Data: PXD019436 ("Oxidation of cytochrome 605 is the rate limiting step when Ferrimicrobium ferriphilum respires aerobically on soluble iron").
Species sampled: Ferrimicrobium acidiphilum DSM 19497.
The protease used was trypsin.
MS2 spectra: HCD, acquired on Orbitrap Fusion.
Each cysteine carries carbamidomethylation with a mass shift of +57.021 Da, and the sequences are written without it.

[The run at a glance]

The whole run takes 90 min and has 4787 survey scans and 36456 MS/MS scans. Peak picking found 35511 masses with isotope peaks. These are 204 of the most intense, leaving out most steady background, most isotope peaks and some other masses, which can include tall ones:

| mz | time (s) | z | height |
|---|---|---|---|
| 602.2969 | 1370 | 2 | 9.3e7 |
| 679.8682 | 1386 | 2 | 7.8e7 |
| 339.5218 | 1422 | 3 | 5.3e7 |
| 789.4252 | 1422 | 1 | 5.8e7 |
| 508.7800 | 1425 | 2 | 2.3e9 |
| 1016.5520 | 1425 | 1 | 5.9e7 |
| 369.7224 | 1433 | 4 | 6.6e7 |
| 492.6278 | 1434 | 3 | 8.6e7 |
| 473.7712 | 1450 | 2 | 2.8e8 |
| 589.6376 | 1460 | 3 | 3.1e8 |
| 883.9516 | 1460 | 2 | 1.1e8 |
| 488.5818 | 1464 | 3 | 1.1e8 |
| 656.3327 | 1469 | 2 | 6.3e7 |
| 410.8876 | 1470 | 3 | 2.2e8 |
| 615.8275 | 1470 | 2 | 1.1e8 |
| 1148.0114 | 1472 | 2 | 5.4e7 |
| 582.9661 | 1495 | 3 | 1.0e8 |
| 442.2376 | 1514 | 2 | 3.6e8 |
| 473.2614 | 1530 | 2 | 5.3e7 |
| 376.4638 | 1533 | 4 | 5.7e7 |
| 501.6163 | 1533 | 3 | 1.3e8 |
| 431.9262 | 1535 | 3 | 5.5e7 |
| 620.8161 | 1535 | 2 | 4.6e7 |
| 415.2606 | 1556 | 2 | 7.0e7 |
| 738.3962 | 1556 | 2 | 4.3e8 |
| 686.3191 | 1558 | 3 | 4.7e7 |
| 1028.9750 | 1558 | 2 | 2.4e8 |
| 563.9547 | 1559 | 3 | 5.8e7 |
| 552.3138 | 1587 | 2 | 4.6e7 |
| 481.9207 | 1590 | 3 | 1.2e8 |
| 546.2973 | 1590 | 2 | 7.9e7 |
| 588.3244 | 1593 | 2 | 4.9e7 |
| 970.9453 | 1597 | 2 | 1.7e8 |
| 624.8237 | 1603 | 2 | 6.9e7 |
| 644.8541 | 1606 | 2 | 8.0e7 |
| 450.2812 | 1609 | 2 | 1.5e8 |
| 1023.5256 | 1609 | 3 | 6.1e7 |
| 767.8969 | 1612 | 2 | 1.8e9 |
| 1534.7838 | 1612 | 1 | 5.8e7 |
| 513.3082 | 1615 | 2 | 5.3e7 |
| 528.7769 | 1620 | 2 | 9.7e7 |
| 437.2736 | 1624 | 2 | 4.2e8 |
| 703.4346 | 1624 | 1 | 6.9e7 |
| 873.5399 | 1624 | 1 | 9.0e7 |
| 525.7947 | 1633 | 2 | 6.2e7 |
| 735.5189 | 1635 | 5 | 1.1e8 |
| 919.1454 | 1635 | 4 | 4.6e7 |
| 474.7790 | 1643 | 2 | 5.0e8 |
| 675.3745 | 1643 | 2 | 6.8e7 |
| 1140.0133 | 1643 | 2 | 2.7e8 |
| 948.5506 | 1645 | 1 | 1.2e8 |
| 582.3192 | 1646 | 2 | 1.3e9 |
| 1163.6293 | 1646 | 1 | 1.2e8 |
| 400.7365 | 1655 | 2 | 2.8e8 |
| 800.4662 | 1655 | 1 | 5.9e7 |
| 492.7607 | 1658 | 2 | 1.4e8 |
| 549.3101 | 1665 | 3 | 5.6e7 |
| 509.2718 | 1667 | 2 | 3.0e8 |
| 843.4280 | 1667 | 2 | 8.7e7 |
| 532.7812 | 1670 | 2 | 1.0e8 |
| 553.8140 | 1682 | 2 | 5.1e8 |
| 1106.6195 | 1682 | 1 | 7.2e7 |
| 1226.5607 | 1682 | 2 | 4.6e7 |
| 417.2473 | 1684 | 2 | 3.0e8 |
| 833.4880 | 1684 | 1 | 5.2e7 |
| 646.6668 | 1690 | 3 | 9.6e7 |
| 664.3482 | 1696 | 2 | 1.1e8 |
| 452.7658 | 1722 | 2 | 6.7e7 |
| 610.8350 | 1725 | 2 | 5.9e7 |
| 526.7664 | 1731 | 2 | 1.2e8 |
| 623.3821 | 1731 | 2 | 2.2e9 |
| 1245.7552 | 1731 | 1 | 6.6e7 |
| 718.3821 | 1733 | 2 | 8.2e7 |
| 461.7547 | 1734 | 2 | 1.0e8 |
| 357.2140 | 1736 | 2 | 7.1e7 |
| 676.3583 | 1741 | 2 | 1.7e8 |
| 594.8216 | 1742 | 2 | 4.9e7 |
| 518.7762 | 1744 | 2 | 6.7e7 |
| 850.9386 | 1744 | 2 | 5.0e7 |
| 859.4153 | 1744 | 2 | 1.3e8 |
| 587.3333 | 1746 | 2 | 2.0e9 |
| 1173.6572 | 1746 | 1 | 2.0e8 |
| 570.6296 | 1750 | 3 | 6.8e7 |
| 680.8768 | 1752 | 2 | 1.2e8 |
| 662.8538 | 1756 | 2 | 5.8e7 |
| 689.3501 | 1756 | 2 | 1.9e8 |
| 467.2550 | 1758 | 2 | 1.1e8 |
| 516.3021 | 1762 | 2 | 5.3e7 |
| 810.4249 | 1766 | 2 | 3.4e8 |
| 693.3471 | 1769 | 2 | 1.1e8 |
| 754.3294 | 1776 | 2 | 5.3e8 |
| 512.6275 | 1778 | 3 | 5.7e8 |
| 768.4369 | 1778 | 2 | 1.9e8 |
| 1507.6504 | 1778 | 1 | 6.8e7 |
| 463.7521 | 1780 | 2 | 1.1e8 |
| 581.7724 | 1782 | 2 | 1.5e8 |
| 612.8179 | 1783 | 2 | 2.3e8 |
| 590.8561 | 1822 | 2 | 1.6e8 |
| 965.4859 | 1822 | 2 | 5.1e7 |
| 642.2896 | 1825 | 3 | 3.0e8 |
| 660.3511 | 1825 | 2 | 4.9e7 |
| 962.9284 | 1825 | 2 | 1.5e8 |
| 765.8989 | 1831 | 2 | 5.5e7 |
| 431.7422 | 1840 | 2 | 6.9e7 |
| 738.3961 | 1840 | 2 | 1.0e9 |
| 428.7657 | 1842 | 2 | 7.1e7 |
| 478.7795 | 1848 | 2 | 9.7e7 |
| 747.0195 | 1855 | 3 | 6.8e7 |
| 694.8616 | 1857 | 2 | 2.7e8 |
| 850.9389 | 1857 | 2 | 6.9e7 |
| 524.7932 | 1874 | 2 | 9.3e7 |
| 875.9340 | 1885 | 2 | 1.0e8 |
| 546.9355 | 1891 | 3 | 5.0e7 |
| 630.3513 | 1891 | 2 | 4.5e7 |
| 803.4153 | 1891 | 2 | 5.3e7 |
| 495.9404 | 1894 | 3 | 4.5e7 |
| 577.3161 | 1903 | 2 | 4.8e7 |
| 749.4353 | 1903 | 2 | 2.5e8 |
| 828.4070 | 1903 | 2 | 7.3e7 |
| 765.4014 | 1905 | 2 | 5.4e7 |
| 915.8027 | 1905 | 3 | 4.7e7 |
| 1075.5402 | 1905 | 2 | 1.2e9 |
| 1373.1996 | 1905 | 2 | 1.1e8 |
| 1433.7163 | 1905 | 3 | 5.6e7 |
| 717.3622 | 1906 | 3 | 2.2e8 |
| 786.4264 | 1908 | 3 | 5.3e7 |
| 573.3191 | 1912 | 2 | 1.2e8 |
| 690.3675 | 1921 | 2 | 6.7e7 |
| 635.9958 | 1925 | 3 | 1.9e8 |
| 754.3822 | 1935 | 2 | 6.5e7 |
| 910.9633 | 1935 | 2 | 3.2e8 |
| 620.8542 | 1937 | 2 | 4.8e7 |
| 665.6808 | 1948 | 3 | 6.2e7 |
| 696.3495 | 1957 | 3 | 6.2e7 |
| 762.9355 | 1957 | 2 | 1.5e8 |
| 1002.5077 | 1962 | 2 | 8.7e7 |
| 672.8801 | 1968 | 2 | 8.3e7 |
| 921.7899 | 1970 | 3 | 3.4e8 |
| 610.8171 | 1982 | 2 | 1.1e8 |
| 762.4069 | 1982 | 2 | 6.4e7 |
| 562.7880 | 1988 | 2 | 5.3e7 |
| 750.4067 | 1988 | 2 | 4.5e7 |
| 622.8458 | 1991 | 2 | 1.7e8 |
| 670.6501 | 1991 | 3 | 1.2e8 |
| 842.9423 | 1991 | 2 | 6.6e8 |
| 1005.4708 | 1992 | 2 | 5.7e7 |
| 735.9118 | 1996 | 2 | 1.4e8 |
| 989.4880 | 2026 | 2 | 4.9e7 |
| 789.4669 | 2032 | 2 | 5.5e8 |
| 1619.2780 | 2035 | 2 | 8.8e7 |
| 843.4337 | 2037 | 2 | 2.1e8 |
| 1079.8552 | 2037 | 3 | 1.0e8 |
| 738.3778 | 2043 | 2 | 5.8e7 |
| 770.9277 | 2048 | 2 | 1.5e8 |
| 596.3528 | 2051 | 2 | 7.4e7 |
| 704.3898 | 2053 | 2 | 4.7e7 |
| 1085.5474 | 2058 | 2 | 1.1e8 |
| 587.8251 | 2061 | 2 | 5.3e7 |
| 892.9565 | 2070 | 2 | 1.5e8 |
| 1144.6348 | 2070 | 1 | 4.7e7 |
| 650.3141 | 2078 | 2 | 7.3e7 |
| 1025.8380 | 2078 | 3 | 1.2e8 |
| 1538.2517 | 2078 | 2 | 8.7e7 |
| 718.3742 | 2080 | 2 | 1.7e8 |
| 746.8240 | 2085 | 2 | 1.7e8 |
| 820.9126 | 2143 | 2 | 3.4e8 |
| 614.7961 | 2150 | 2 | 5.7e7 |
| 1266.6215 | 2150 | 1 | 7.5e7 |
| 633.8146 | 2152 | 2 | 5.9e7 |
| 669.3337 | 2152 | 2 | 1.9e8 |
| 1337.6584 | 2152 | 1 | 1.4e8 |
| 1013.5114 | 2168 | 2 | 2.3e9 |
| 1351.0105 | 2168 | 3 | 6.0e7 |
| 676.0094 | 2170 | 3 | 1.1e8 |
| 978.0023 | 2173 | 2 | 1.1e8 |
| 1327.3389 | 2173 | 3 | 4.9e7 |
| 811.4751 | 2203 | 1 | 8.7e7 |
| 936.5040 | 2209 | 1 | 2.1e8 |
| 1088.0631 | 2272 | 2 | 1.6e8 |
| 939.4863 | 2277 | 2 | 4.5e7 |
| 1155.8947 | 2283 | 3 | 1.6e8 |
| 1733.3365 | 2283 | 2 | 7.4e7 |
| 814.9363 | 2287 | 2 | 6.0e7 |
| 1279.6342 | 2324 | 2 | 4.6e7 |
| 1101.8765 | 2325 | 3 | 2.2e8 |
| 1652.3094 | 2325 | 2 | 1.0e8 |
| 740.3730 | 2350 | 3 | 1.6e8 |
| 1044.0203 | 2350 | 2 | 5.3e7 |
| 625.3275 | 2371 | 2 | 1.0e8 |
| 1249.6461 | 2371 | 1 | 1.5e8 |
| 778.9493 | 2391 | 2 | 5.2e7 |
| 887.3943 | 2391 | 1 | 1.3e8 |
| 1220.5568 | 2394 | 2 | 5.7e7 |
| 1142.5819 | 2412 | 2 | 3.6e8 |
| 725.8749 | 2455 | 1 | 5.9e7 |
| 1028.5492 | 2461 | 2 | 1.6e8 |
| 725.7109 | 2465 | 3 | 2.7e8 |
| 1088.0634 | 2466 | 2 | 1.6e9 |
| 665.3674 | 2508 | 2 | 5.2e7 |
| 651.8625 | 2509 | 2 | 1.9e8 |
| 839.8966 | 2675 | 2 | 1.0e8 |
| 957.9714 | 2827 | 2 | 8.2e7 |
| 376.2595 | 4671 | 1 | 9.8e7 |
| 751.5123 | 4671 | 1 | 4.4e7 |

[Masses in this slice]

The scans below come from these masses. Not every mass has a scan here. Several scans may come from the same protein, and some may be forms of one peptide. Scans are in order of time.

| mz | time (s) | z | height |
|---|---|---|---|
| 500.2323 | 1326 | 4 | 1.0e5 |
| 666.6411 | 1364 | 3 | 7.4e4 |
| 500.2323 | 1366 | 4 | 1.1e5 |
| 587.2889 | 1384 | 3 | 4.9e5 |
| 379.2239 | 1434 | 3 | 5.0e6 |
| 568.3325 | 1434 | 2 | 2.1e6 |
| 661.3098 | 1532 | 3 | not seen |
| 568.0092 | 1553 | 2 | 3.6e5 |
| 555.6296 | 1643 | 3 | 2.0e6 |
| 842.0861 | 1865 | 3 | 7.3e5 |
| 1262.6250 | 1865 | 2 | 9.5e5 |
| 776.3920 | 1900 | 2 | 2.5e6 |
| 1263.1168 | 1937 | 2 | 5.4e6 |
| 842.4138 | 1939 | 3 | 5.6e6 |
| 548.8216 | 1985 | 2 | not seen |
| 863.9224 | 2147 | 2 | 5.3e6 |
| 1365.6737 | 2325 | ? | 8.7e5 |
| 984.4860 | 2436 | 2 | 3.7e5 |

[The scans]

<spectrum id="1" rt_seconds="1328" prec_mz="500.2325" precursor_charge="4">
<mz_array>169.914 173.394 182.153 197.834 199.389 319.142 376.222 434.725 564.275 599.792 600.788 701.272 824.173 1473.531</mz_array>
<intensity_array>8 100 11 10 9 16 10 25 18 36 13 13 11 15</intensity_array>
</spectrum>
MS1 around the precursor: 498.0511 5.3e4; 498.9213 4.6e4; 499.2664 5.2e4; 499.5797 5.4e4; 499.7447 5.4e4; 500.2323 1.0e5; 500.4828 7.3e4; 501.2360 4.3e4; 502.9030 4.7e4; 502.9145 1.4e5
Peptide: FHGPM(ox)DVAMGAPGGDPNRR - 60% / something else - 40%
From: General stress protein 69 (yhdN2, A0A0D8FV13), if the peptide is right
Identified fragments:
434.725 y8++
564.275 y11++
599.792 y12++
701.272 b6

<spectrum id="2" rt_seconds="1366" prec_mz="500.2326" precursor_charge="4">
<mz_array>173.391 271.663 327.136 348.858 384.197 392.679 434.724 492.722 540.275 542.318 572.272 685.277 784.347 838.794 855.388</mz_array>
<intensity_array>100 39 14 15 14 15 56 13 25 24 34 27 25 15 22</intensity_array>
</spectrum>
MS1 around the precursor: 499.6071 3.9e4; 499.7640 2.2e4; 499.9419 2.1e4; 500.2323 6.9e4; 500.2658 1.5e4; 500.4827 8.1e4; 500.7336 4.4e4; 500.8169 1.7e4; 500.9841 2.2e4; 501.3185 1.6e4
Peptide: FHGPMDVAM(ox)GAPGGDPNRR - 90%
From: General stress protein 69 (yhdN2, A0A0D8FV13)
Identified fragments:
271.663 y4++
392.679 b7++
434.724 y8++
540.275 y11-CH4SO++
542.318 y4
572.272 y11++
685.277 b6
784.347 b7
855.388 b8

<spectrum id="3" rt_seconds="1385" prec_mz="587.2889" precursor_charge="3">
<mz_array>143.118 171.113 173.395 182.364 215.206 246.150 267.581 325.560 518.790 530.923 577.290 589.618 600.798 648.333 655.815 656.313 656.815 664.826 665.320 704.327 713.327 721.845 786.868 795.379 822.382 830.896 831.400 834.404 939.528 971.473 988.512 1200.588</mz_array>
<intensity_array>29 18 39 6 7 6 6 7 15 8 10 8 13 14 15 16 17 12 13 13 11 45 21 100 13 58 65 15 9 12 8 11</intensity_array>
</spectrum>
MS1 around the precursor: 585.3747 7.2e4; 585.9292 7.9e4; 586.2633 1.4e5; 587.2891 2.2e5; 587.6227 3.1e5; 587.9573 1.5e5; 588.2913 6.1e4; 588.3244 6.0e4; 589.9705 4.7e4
Peptide: VAFNQTQHWATTNGGK - 99%
From: Ycf48-like protein (hcf1363, A0A0D8FRF0)
Identified fragments:
143.118 a2
171.113 b2
577.290 y6
600.798 y11++
648.333 y7
655.815 y12-H2O++
656.313 y12-NH3++
656.815 y12-NH3++ M+1
664.826 y12++
713.327 y13-NH3++
721.845 y13++
786.868 y14-NH3++
795.379 y14++
822.382 y15-NH3++
830.896 y15++
831.400 y15++ M+1
834.404 y8
971.473 y9
1200.588 y11

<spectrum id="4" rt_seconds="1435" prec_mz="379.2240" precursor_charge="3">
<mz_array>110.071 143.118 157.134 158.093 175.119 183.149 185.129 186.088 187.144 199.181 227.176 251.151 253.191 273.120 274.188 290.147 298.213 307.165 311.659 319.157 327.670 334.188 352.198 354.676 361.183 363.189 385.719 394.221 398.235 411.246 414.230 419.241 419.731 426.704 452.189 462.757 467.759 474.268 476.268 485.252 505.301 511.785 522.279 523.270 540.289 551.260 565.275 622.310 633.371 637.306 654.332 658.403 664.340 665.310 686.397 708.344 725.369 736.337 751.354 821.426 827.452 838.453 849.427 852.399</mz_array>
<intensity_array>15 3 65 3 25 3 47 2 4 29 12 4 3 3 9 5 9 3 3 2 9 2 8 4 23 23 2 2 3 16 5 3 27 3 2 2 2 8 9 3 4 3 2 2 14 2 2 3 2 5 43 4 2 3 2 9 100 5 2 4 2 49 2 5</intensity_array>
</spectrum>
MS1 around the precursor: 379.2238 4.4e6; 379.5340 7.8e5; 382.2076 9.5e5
Peptide: IALLANEHVR - 99%
From: Integrase core domain protein (FEAC_30040, A0A0D8FQ37)
Identified fragments:
110.071 imm. H
157.134 a2
158.093 y1-NH3
175.119 y1
185.129 b2
186.088 internal AN
199.181 internal LL-CO
227.176 internal LL
274.188 y2
298.213 b3
319.157 y5-NH3++
327.670 y5++
354.676 y6-NH3++
363.189 y6++
394.221 y3-NH3
411.246 y3
419.731 y7++
452.189 internal ANEH
467.759 y8-NH3++
476.268 y8++
522.279 y4-H2O
540.289 y4
637.306 y5-NH3
654.332 y5
708.344 y6-NH3
725.369 y6
821.426 y7-NH3
838.453 y7
Apparently also in the isolation window: TLHPAIHGPILADR, 4+, precursor 378.47. Ions: y2 290.147, b3 352.198, y3 361.183, y4 474.268, b6 633.371, b8 827.452

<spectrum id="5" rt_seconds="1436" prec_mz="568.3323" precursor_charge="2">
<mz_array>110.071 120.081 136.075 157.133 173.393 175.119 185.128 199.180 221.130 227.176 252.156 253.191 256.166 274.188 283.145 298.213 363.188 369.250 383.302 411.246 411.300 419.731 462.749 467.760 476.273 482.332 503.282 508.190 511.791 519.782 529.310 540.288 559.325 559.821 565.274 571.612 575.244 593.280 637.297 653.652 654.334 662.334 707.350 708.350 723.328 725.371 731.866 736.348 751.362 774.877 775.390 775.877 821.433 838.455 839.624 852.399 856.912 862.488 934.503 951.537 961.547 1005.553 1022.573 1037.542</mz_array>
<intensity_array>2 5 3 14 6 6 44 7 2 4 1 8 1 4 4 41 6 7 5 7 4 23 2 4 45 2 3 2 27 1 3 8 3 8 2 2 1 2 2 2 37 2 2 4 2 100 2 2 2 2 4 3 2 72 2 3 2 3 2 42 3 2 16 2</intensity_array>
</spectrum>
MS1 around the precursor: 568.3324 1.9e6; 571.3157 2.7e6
Same neutral mass as scan 4, at another charge and at about the same time. Recurring here: that scan's y3, y4, y5, y6, y6++, y7, y7++ and y8++.
Peptide: IALLANEHVR - 99%
From: Integrase core domain protein (FEAC_30040, A0A0D8FQ37)
Identified fragments:
110.071 imm. H
157.133 a2
175.119 y1
185.128 b2
199.180 internal LL-CO
227.176 internal LL
274.188 y2
298.213 b3
363.188 y6++
369.250 internal ALLA
383.302 a4
411.246 y3
411.300 b4
419.731 y7++
467.760 y8-NH3++
476.273 y8++
482.332 b5
503.282 y9-NH3++
511.791 y9++
540.288 y4
559.325 parent-H2O++
559.821 parent-NH3++
654.334 y5
708.350 y6-NH3
725.371 y6
821.433 y7-NH3
838.455 y7
862.488 b8
934.503 y8-NH3
951.537 y8
961.547 b9
1005.553 y9-NH3
1022.573 y9

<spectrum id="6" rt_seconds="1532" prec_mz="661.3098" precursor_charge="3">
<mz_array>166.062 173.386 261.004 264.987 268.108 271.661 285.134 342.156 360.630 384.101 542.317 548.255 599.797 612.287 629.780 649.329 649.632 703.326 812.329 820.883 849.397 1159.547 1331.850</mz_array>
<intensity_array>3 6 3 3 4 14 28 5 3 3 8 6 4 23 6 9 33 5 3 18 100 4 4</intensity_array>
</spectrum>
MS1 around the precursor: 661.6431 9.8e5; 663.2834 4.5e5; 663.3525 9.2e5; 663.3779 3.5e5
Peptide: FHGPMDVAMGAPGGDPNRR - 90%
From: General stress protein 69 (yhdN2, A0A0D8FV13)
Identified fragments:
271.661 y4++
285.134 b2
342.156 b3
542.317 y4
599.797 y12++
612.287 y18+++
649.329 y13++
820.883 y16++
849.397 y17++

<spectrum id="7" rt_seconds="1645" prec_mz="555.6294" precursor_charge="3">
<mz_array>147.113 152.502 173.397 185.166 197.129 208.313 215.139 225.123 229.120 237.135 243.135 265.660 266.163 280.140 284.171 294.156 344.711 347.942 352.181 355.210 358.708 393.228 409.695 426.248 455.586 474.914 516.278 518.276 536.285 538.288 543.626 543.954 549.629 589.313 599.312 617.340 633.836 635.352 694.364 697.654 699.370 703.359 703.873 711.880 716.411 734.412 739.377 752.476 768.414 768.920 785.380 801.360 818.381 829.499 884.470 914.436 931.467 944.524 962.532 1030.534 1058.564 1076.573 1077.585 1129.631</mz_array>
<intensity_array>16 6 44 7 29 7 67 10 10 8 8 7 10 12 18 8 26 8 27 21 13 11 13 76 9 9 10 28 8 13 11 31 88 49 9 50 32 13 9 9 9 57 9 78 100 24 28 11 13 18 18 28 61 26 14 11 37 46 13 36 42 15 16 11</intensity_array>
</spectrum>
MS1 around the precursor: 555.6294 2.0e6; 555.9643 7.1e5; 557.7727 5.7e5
Peptide: ELGVHVVLDNYAAHK - 99%
From: Integrase core domain protein (FEAC_30040, A0A0D8FQ37)
Identified fragments:
147.113 y1
215.139 a2
225.123 b2-H2O
229.120 internal LD
237.135 internal VH
243.135 b2
266.163 y2-H2O
280.140 internal AAH
284.171 y2
294.156 internal GVH
352.181 y6++
355.210 y3
358.708 b7-H2O++
393.228 internal GVHV
409.695 y7++
426.248 y4
518.276 b5-H2O
536.285 b5
549.629 parent-H2O+++
589.313 y5
617.340 b6-H2O
633.836 y11++
635.352 b6
703.359 y6
711.880 y13++
716.411 b7-H2O
768.414 y14++
768.920 y14++ M+1
801.360 y7-NH3
818.381 y7
829.499 b8-H2O
914.436 y8-NH3
931.467 y8
944.524 b9-H2O
962.532 b9
1030.534 y9
1058.564 b10-H2O
1076.573 b10
1077.585 b10 M+1

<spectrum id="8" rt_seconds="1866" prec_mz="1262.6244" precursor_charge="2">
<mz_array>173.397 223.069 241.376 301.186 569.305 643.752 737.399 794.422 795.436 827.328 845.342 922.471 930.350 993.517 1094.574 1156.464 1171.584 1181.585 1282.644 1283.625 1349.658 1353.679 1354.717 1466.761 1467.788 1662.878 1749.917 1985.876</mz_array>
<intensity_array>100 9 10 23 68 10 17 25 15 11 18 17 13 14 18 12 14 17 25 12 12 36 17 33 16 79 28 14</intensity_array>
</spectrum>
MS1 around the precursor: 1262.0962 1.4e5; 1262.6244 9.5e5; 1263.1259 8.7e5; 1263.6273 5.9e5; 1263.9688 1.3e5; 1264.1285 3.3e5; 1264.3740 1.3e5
Peptide: TTNGTNWSPVLATSTAGAGPAPGNPGK - 99%
From: Ycf48-like protein (hcf1363, A0A0D8FRF0)
Identified fragments:
301.186 y3
569.305 y6
737.399 y8
794.422 y9
845.342 b8-NH3
922.471 y11
993.517 y12
1094.574 y13
1171.584 b11
1181.585 y14
1282.644 y15
1353.679 y16
1466.761 y17
1662.878 y19
1749.917 y20

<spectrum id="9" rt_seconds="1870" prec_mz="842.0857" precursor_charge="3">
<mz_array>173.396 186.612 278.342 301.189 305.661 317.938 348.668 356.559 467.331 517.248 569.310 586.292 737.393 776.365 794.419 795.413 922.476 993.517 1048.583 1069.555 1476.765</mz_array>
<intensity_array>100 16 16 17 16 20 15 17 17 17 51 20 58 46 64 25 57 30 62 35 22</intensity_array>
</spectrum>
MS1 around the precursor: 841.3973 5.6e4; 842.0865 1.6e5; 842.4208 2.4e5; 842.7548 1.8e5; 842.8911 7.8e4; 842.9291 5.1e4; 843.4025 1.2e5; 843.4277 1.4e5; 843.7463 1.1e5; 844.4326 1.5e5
The same neutral mass as scan 8, in a different charge state and at about the same time. The peaks in common include scan 8's y3, y6, y8, y9, y11 and y12.
Peptide: TTNGTNWSPVLATSTAGAGPAPGNPGK - 60% / something else - 40%
From: Ycf48-like protein (hcf1363, A0A0D8FRF0), if the peptide is right
Identified fragments:
301.189 y3
569.310 y6
737.393 y8
794.419 y9
922.476 y11
993.517 y12

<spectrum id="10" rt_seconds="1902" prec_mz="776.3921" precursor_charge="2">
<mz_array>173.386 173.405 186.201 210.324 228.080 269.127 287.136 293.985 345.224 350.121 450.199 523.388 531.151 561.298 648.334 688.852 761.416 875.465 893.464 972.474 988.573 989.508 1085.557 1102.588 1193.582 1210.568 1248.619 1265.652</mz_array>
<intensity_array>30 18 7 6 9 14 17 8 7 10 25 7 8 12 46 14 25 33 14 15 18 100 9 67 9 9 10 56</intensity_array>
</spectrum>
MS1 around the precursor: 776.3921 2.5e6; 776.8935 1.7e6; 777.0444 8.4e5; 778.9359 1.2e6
Peptide: ASQYLNNLSSELGR - 99%
From: Acetophenone carboxylase gamma subunit (apc3, A0A0D8FV97)
Identified fragments:
269.127 b3-H2O
287.136 b3
345.224 y3
450.199 b4
561.298 y5
648.334 y6
688.852 y12-NH3++
761.416 y7
875.465 y8
972.474 y9-NH3
989.508 y9
1085.557 y10-NH3
1102.588 y10
1248.619 y11-NH3
1265.652 y11

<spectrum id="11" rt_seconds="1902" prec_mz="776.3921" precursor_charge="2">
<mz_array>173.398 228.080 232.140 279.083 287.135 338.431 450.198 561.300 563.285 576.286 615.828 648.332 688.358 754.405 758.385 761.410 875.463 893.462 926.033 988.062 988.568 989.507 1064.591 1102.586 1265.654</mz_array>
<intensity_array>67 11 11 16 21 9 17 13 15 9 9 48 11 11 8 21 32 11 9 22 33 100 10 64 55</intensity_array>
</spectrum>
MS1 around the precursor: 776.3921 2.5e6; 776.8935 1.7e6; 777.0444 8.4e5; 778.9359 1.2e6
The same precursor as scan 10 and at about the same time. Shared peaks include that scan's b4, y5, y6, y7, y8, y9, y10 and y11.
Peptide: ASQYLNNLSSELGR - 99%
From: Acetophenone carboxylase gamma subunit (apc3, A0A0D8FV97)
Identified fragments:
232.140 y2
287.135 b3
450.198 b4
561.300 y5
563.285 b5
648.332 y6
688.358 y12-H2O++
761.410 y7
875.463 y8
989.507 y9
1102.586 y10
1265.654 y11

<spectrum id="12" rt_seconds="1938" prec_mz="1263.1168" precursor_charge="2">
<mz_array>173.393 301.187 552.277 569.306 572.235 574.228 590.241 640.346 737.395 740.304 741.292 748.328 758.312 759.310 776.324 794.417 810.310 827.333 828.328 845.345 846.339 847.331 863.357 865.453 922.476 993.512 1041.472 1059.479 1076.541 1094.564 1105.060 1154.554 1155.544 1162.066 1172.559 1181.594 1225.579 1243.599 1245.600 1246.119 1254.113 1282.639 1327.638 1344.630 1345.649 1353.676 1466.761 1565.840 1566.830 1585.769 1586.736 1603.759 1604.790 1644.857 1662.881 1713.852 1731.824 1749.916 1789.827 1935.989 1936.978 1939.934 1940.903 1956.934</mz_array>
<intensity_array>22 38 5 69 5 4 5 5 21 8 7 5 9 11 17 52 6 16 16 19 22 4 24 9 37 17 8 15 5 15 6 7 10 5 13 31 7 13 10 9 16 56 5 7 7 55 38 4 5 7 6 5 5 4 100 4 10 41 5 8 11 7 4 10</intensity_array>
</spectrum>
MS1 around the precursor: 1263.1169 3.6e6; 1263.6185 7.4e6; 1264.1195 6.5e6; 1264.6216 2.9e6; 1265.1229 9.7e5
Against scan 8, this peptide measures about 0.98 Da heavier. Shared peaks include scan 8's y12, y13, y14, y15, y16, y17, y19 and y20. Moved by the same mass: that scan's b11 to 1172.559.
Peptide: TTN(deam)GTNWSPVLATSTAGAGPAPGNPGK - 70% / TTNGTN(deam)WSPVLATSTAGAGPAPGNPGK - 25%
From: Ycf48-like protein (hcf1363, A0A0D8FRF0)
Identified fragments for the first candidate:
301.187 y3
552.277 y6-NH3
569.306 y6
572.235 b6-H2O
590.241 b6
640.346 y7
737.395 y8
748.328 a7
758.312 b7-H2O
776.324 b7
794.417 y9
845.345 b8-H2O
863.357 b8
865.453 y10
922.476 y11
993.512 y12
1041.472 b10-H2O
1059.479 b10
1076.541 y13-H2O
1094.564 y13
1154.554 b11-H2O
1155.544 b11-NH3
1162.066 y25++
1172.559 b11
1181.594 y14
1225.579 b12-H2O
1243.599 b12
1254.113 parent-H2O++
1282.639 y15
1353.676 y16
1466.761 y17
1565.840 y18
1566.830 y18 M+1
1586.736 b16-NH3
1603.759 b16
1644.857 y19-H2O
1662.881 y19
1731.824 b18
1749.916 y20
1935.989 y21
1936.978 y21 M+1
1956.934 b21

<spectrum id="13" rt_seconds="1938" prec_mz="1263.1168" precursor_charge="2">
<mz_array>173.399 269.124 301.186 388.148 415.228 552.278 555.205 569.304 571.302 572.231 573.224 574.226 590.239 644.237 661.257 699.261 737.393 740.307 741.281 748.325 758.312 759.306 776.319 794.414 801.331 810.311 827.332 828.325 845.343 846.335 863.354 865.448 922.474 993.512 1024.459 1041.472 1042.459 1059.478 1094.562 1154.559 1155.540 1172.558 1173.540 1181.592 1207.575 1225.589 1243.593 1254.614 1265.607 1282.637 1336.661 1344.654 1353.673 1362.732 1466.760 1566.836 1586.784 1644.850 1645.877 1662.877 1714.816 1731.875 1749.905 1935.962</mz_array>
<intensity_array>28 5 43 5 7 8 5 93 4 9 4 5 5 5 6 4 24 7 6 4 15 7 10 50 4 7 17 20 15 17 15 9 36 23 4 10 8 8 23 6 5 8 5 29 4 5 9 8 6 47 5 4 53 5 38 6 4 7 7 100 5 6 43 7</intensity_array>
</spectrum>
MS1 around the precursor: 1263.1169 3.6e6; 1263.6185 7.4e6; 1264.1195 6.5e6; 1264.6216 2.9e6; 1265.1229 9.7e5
Relative to scan 8, this peptide measures about 0.98 Da heavier. Shared peaks include that scan's y12, y13, y14, y15, y16, y17, y19 and y20. Moved by the same mass: scan 8's b11 to 1172.558.
Peptide: TTN(deam)GTNWSPVLATSTAGAGPAPGNPGK - 85% / TTNGTN(deam)WSPVLATSTAGAGPAPGNPGK - 10%
From: Ycf48-like protein (hcf1363, A0A0D8FRF0)
Identified fragments for the first candidate:
269.124 internal PGN
301.186 y3
388.148 internal N(deam)GTN
415.228 y4
552.278 y6-NH3
569.304 y6
572.231 b6-H2O
590.239 b6
737.393 y8
748.325 a7
758.312 b7-H2O
776.319 b7
794.414 y9
845.343 b8-H2O
846.335 b8-NH3
863.354 b8
865.448 y10
922.474 y11
993.512 y12
1041.472 b10-H2O
1059.478 b10
1094.562 y13
1154.559 b11-H2O
1155.540 b11-NH3
1172.558 b11
1181.592 y14
1225.589 b12-H2O
1243.593 b12
1254.614 parent-NH3++
1265.607 y15-NH3
1282.637 y15
1336.661 y16-NH3
1344.654 b13
1353.673 y16
1466.760 y17
1644.850 y19-H2O
1662.877 y19
1749.905 y20

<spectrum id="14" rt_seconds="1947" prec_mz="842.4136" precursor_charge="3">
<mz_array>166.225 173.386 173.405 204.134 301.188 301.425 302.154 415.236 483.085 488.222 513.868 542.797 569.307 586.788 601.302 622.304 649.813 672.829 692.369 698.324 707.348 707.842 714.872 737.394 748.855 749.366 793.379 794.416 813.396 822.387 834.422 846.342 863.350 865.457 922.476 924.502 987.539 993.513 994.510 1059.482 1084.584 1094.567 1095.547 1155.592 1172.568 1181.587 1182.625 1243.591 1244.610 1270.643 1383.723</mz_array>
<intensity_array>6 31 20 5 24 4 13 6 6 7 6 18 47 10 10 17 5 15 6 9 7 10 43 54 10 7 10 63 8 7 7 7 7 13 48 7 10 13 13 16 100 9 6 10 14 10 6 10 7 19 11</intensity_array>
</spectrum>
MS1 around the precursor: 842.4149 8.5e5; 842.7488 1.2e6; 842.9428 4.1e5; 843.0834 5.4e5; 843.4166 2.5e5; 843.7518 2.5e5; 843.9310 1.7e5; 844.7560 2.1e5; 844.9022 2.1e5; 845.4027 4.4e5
Same neutral mass as scan 13, at another charge and at about the same time. Recurring here: scan 13's y6, y8, y9, y10, y11, y12, y13 and y14.
Peptide: TTN(deam)GTNWSPVLATSTAGAGPAPGNPGK - 70% / TTNGTN(deam)WSPVLATSTAGAGPAPGNPGK - 20%
From: Ycf48-like protein (hcf1363, A0A0D8FRF0)
Identified fragments for the first candidate:
204.134 y2
301.188 y3
415.236 y4
569.307 y6
737.394 y8
794.416 y9
846.342 b8-NH3
863.350 b8
865.457 y10
922.476 y11
993.513 y12
994.510 y12 M+1
1059.482 b10
1094.567 y13
1095.547 y24-H2O++
1172.568 b11
1181.587 y14
1243.591 b12

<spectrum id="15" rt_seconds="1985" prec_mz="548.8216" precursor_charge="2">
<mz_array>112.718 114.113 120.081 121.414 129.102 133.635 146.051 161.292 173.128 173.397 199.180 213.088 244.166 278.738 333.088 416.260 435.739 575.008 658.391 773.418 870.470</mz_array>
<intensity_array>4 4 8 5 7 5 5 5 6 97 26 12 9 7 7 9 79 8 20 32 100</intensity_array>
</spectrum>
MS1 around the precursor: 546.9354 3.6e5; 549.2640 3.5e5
Peptide: LLPDELLQR - 99%
From: Uncharacterized protein (FEAC_06640, A0A0D8FW93)
Identified fragments:
199.180 a2
213.088 internal PD
416.260 y3
435.739 y7++
658.391 y5
773.418 y6
870.470 y7

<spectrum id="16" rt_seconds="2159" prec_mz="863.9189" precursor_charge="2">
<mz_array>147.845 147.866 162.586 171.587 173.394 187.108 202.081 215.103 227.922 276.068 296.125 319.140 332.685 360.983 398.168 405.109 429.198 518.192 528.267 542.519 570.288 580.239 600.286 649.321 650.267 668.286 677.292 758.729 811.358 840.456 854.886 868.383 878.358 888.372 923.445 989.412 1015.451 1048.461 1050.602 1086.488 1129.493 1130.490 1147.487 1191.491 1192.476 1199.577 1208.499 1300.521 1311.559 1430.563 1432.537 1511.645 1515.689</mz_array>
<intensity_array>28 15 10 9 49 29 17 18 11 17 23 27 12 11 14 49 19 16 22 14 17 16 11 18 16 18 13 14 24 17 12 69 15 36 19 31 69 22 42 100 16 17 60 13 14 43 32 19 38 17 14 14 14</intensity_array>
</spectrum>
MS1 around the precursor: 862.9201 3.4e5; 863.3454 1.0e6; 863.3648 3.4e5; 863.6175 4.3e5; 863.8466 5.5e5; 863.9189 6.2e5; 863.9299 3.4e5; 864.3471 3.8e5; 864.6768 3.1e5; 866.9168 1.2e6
Peptide: VLDEAIAFGGSTFEDR - 90%
From: Formamidopyrimidine-DNA glycosylase (mutM, A0A0D8FYF8)
Identified fragments:
202.081 internal GGS
429.198 internal LDEA
528.267 b5
600.286 y11++
811.358 y7
868.383 y8
1015.451 y9
1086.488 y10
1199.577 y11

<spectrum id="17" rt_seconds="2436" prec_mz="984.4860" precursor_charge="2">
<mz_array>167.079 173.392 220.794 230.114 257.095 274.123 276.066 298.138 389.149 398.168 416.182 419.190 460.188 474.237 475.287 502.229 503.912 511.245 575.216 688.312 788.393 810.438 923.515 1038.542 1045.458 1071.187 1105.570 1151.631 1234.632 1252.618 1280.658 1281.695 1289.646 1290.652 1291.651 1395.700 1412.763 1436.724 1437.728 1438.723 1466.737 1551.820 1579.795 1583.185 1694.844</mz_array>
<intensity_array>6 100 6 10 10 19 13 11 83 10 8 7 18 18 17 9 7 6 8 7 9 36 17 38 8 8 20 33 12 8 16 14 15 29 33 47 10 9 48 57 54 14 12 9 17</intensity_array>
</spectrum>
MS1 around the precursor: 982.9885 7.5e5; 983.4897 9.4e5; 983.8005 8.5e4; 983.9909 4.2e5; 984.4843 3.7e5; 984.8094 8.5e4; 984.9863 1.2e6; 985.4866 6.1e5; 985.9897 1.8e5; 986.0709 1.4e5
Peptide: LCDIADELDISTFTVQK - 99%
From: Integrase core domain protein (FEAC_30040, A0A0D8FQ37)
Identified fragments:
274.123 b2
276.066 internal CD
389.149 b3
460.188 internal CDIA
474.237 a4
475.287 y4
502.229 b4
810.438 y7
923.515 y8
1038.542 y9
1045.458 b9
1151.631 y10
1280.658 y11
1395.700 y12
1466.737 y13
1579.795 y14
1694.844 y15

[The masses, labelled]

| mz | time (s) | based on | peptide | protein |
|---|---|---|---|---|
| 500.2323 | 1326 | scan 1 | FHGPM(ox)DVAMGAPGGDPNRR (uncertain) | yhdN2, if the peptide is right |
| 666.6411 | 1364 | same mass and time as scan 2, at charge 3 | FHGPMDVAM(ox)GAPGGDPNRR | yhdN2 |
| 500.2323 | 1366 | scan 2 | FHGPMDVAM(ox)GAPGGDPNRR | yhdN2 |
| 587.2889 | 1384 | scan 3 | VAFNQTQHWATTNGGK | Ycf48-like protein (A0A0D8FRF0) |
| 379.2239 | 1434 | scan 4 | IALLANEHVR | Integrase core domain protein (A0A0D8FQ37) |
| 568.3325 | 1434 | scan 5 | IALLANEHVR | Integrase core domain protein (A0A0D8FQ37) |
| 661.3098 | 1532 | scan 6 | FHGPMDVAMGAPGGDPNRR | yhdN2 |
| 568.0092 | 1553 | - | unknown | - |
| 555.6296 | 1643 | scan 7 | ELGVHVVLDNYAAHK | Integrase core domain protein (A0A0D8FQ37) |
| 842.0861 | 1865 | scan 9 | TTNGTNWSPVLATSTAGAGPAPGNPGK (uncertain) | Ycf48-like protein (A0A0D8FRF0), if the peptide is right |
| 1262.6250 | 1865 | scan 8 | TTNGTNWSPVLATSTAGAGPAPGNPGK | Ycf48-like protein (A0A0D8FRF0) |
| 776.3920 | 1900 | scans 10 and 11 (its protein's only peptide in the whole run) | ASQYLNNLSSELGR | apc3 (rests on one peptide) |
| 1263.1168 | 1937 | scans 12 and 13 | TTN(deam)GTNWSPVLATSTAGAGPAPGNPGK (site uncertain) | Ycf48-like protein (A0A0D8FRF0) |
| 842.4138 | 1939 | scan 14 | TTN(deam)GTNWSPVLATSTAGAGPAPGNPGK (site uncertain) | Ycf48-like protein (A0A0D8FRF0) |
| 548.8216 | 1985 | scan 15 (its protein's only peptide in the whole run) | LLPDELLQR | Uncharacterized protein (A0A0D8FW93) (rests on one peptide) |
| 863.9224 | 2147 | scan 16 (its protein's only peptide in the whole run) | VLDEAIAFGGSTFEDR | mutM (rests on one peptide) |
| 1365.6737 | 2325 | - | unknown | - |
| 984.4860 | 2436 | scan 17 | LCDIADELDISTFTVQK | Integrase core domain protein (A0A0D8FQ37) |

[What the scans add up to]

- Scans 3, 8, 12, 13 and 14: 2 peptides of Ycf48-like protein (hcf1363, A0A0D8FRF0). These scans cover residues 284-310 and 520-535 of its 659 residues. Scan 9 may belong here too.
- Scans 4, 5, 7 and 17: 3 peptides of Integrase core domain protein (FEAC_30040, A0A0D8FQ37). These scans cover residues 61-87 and 276-290 of its 387 residues.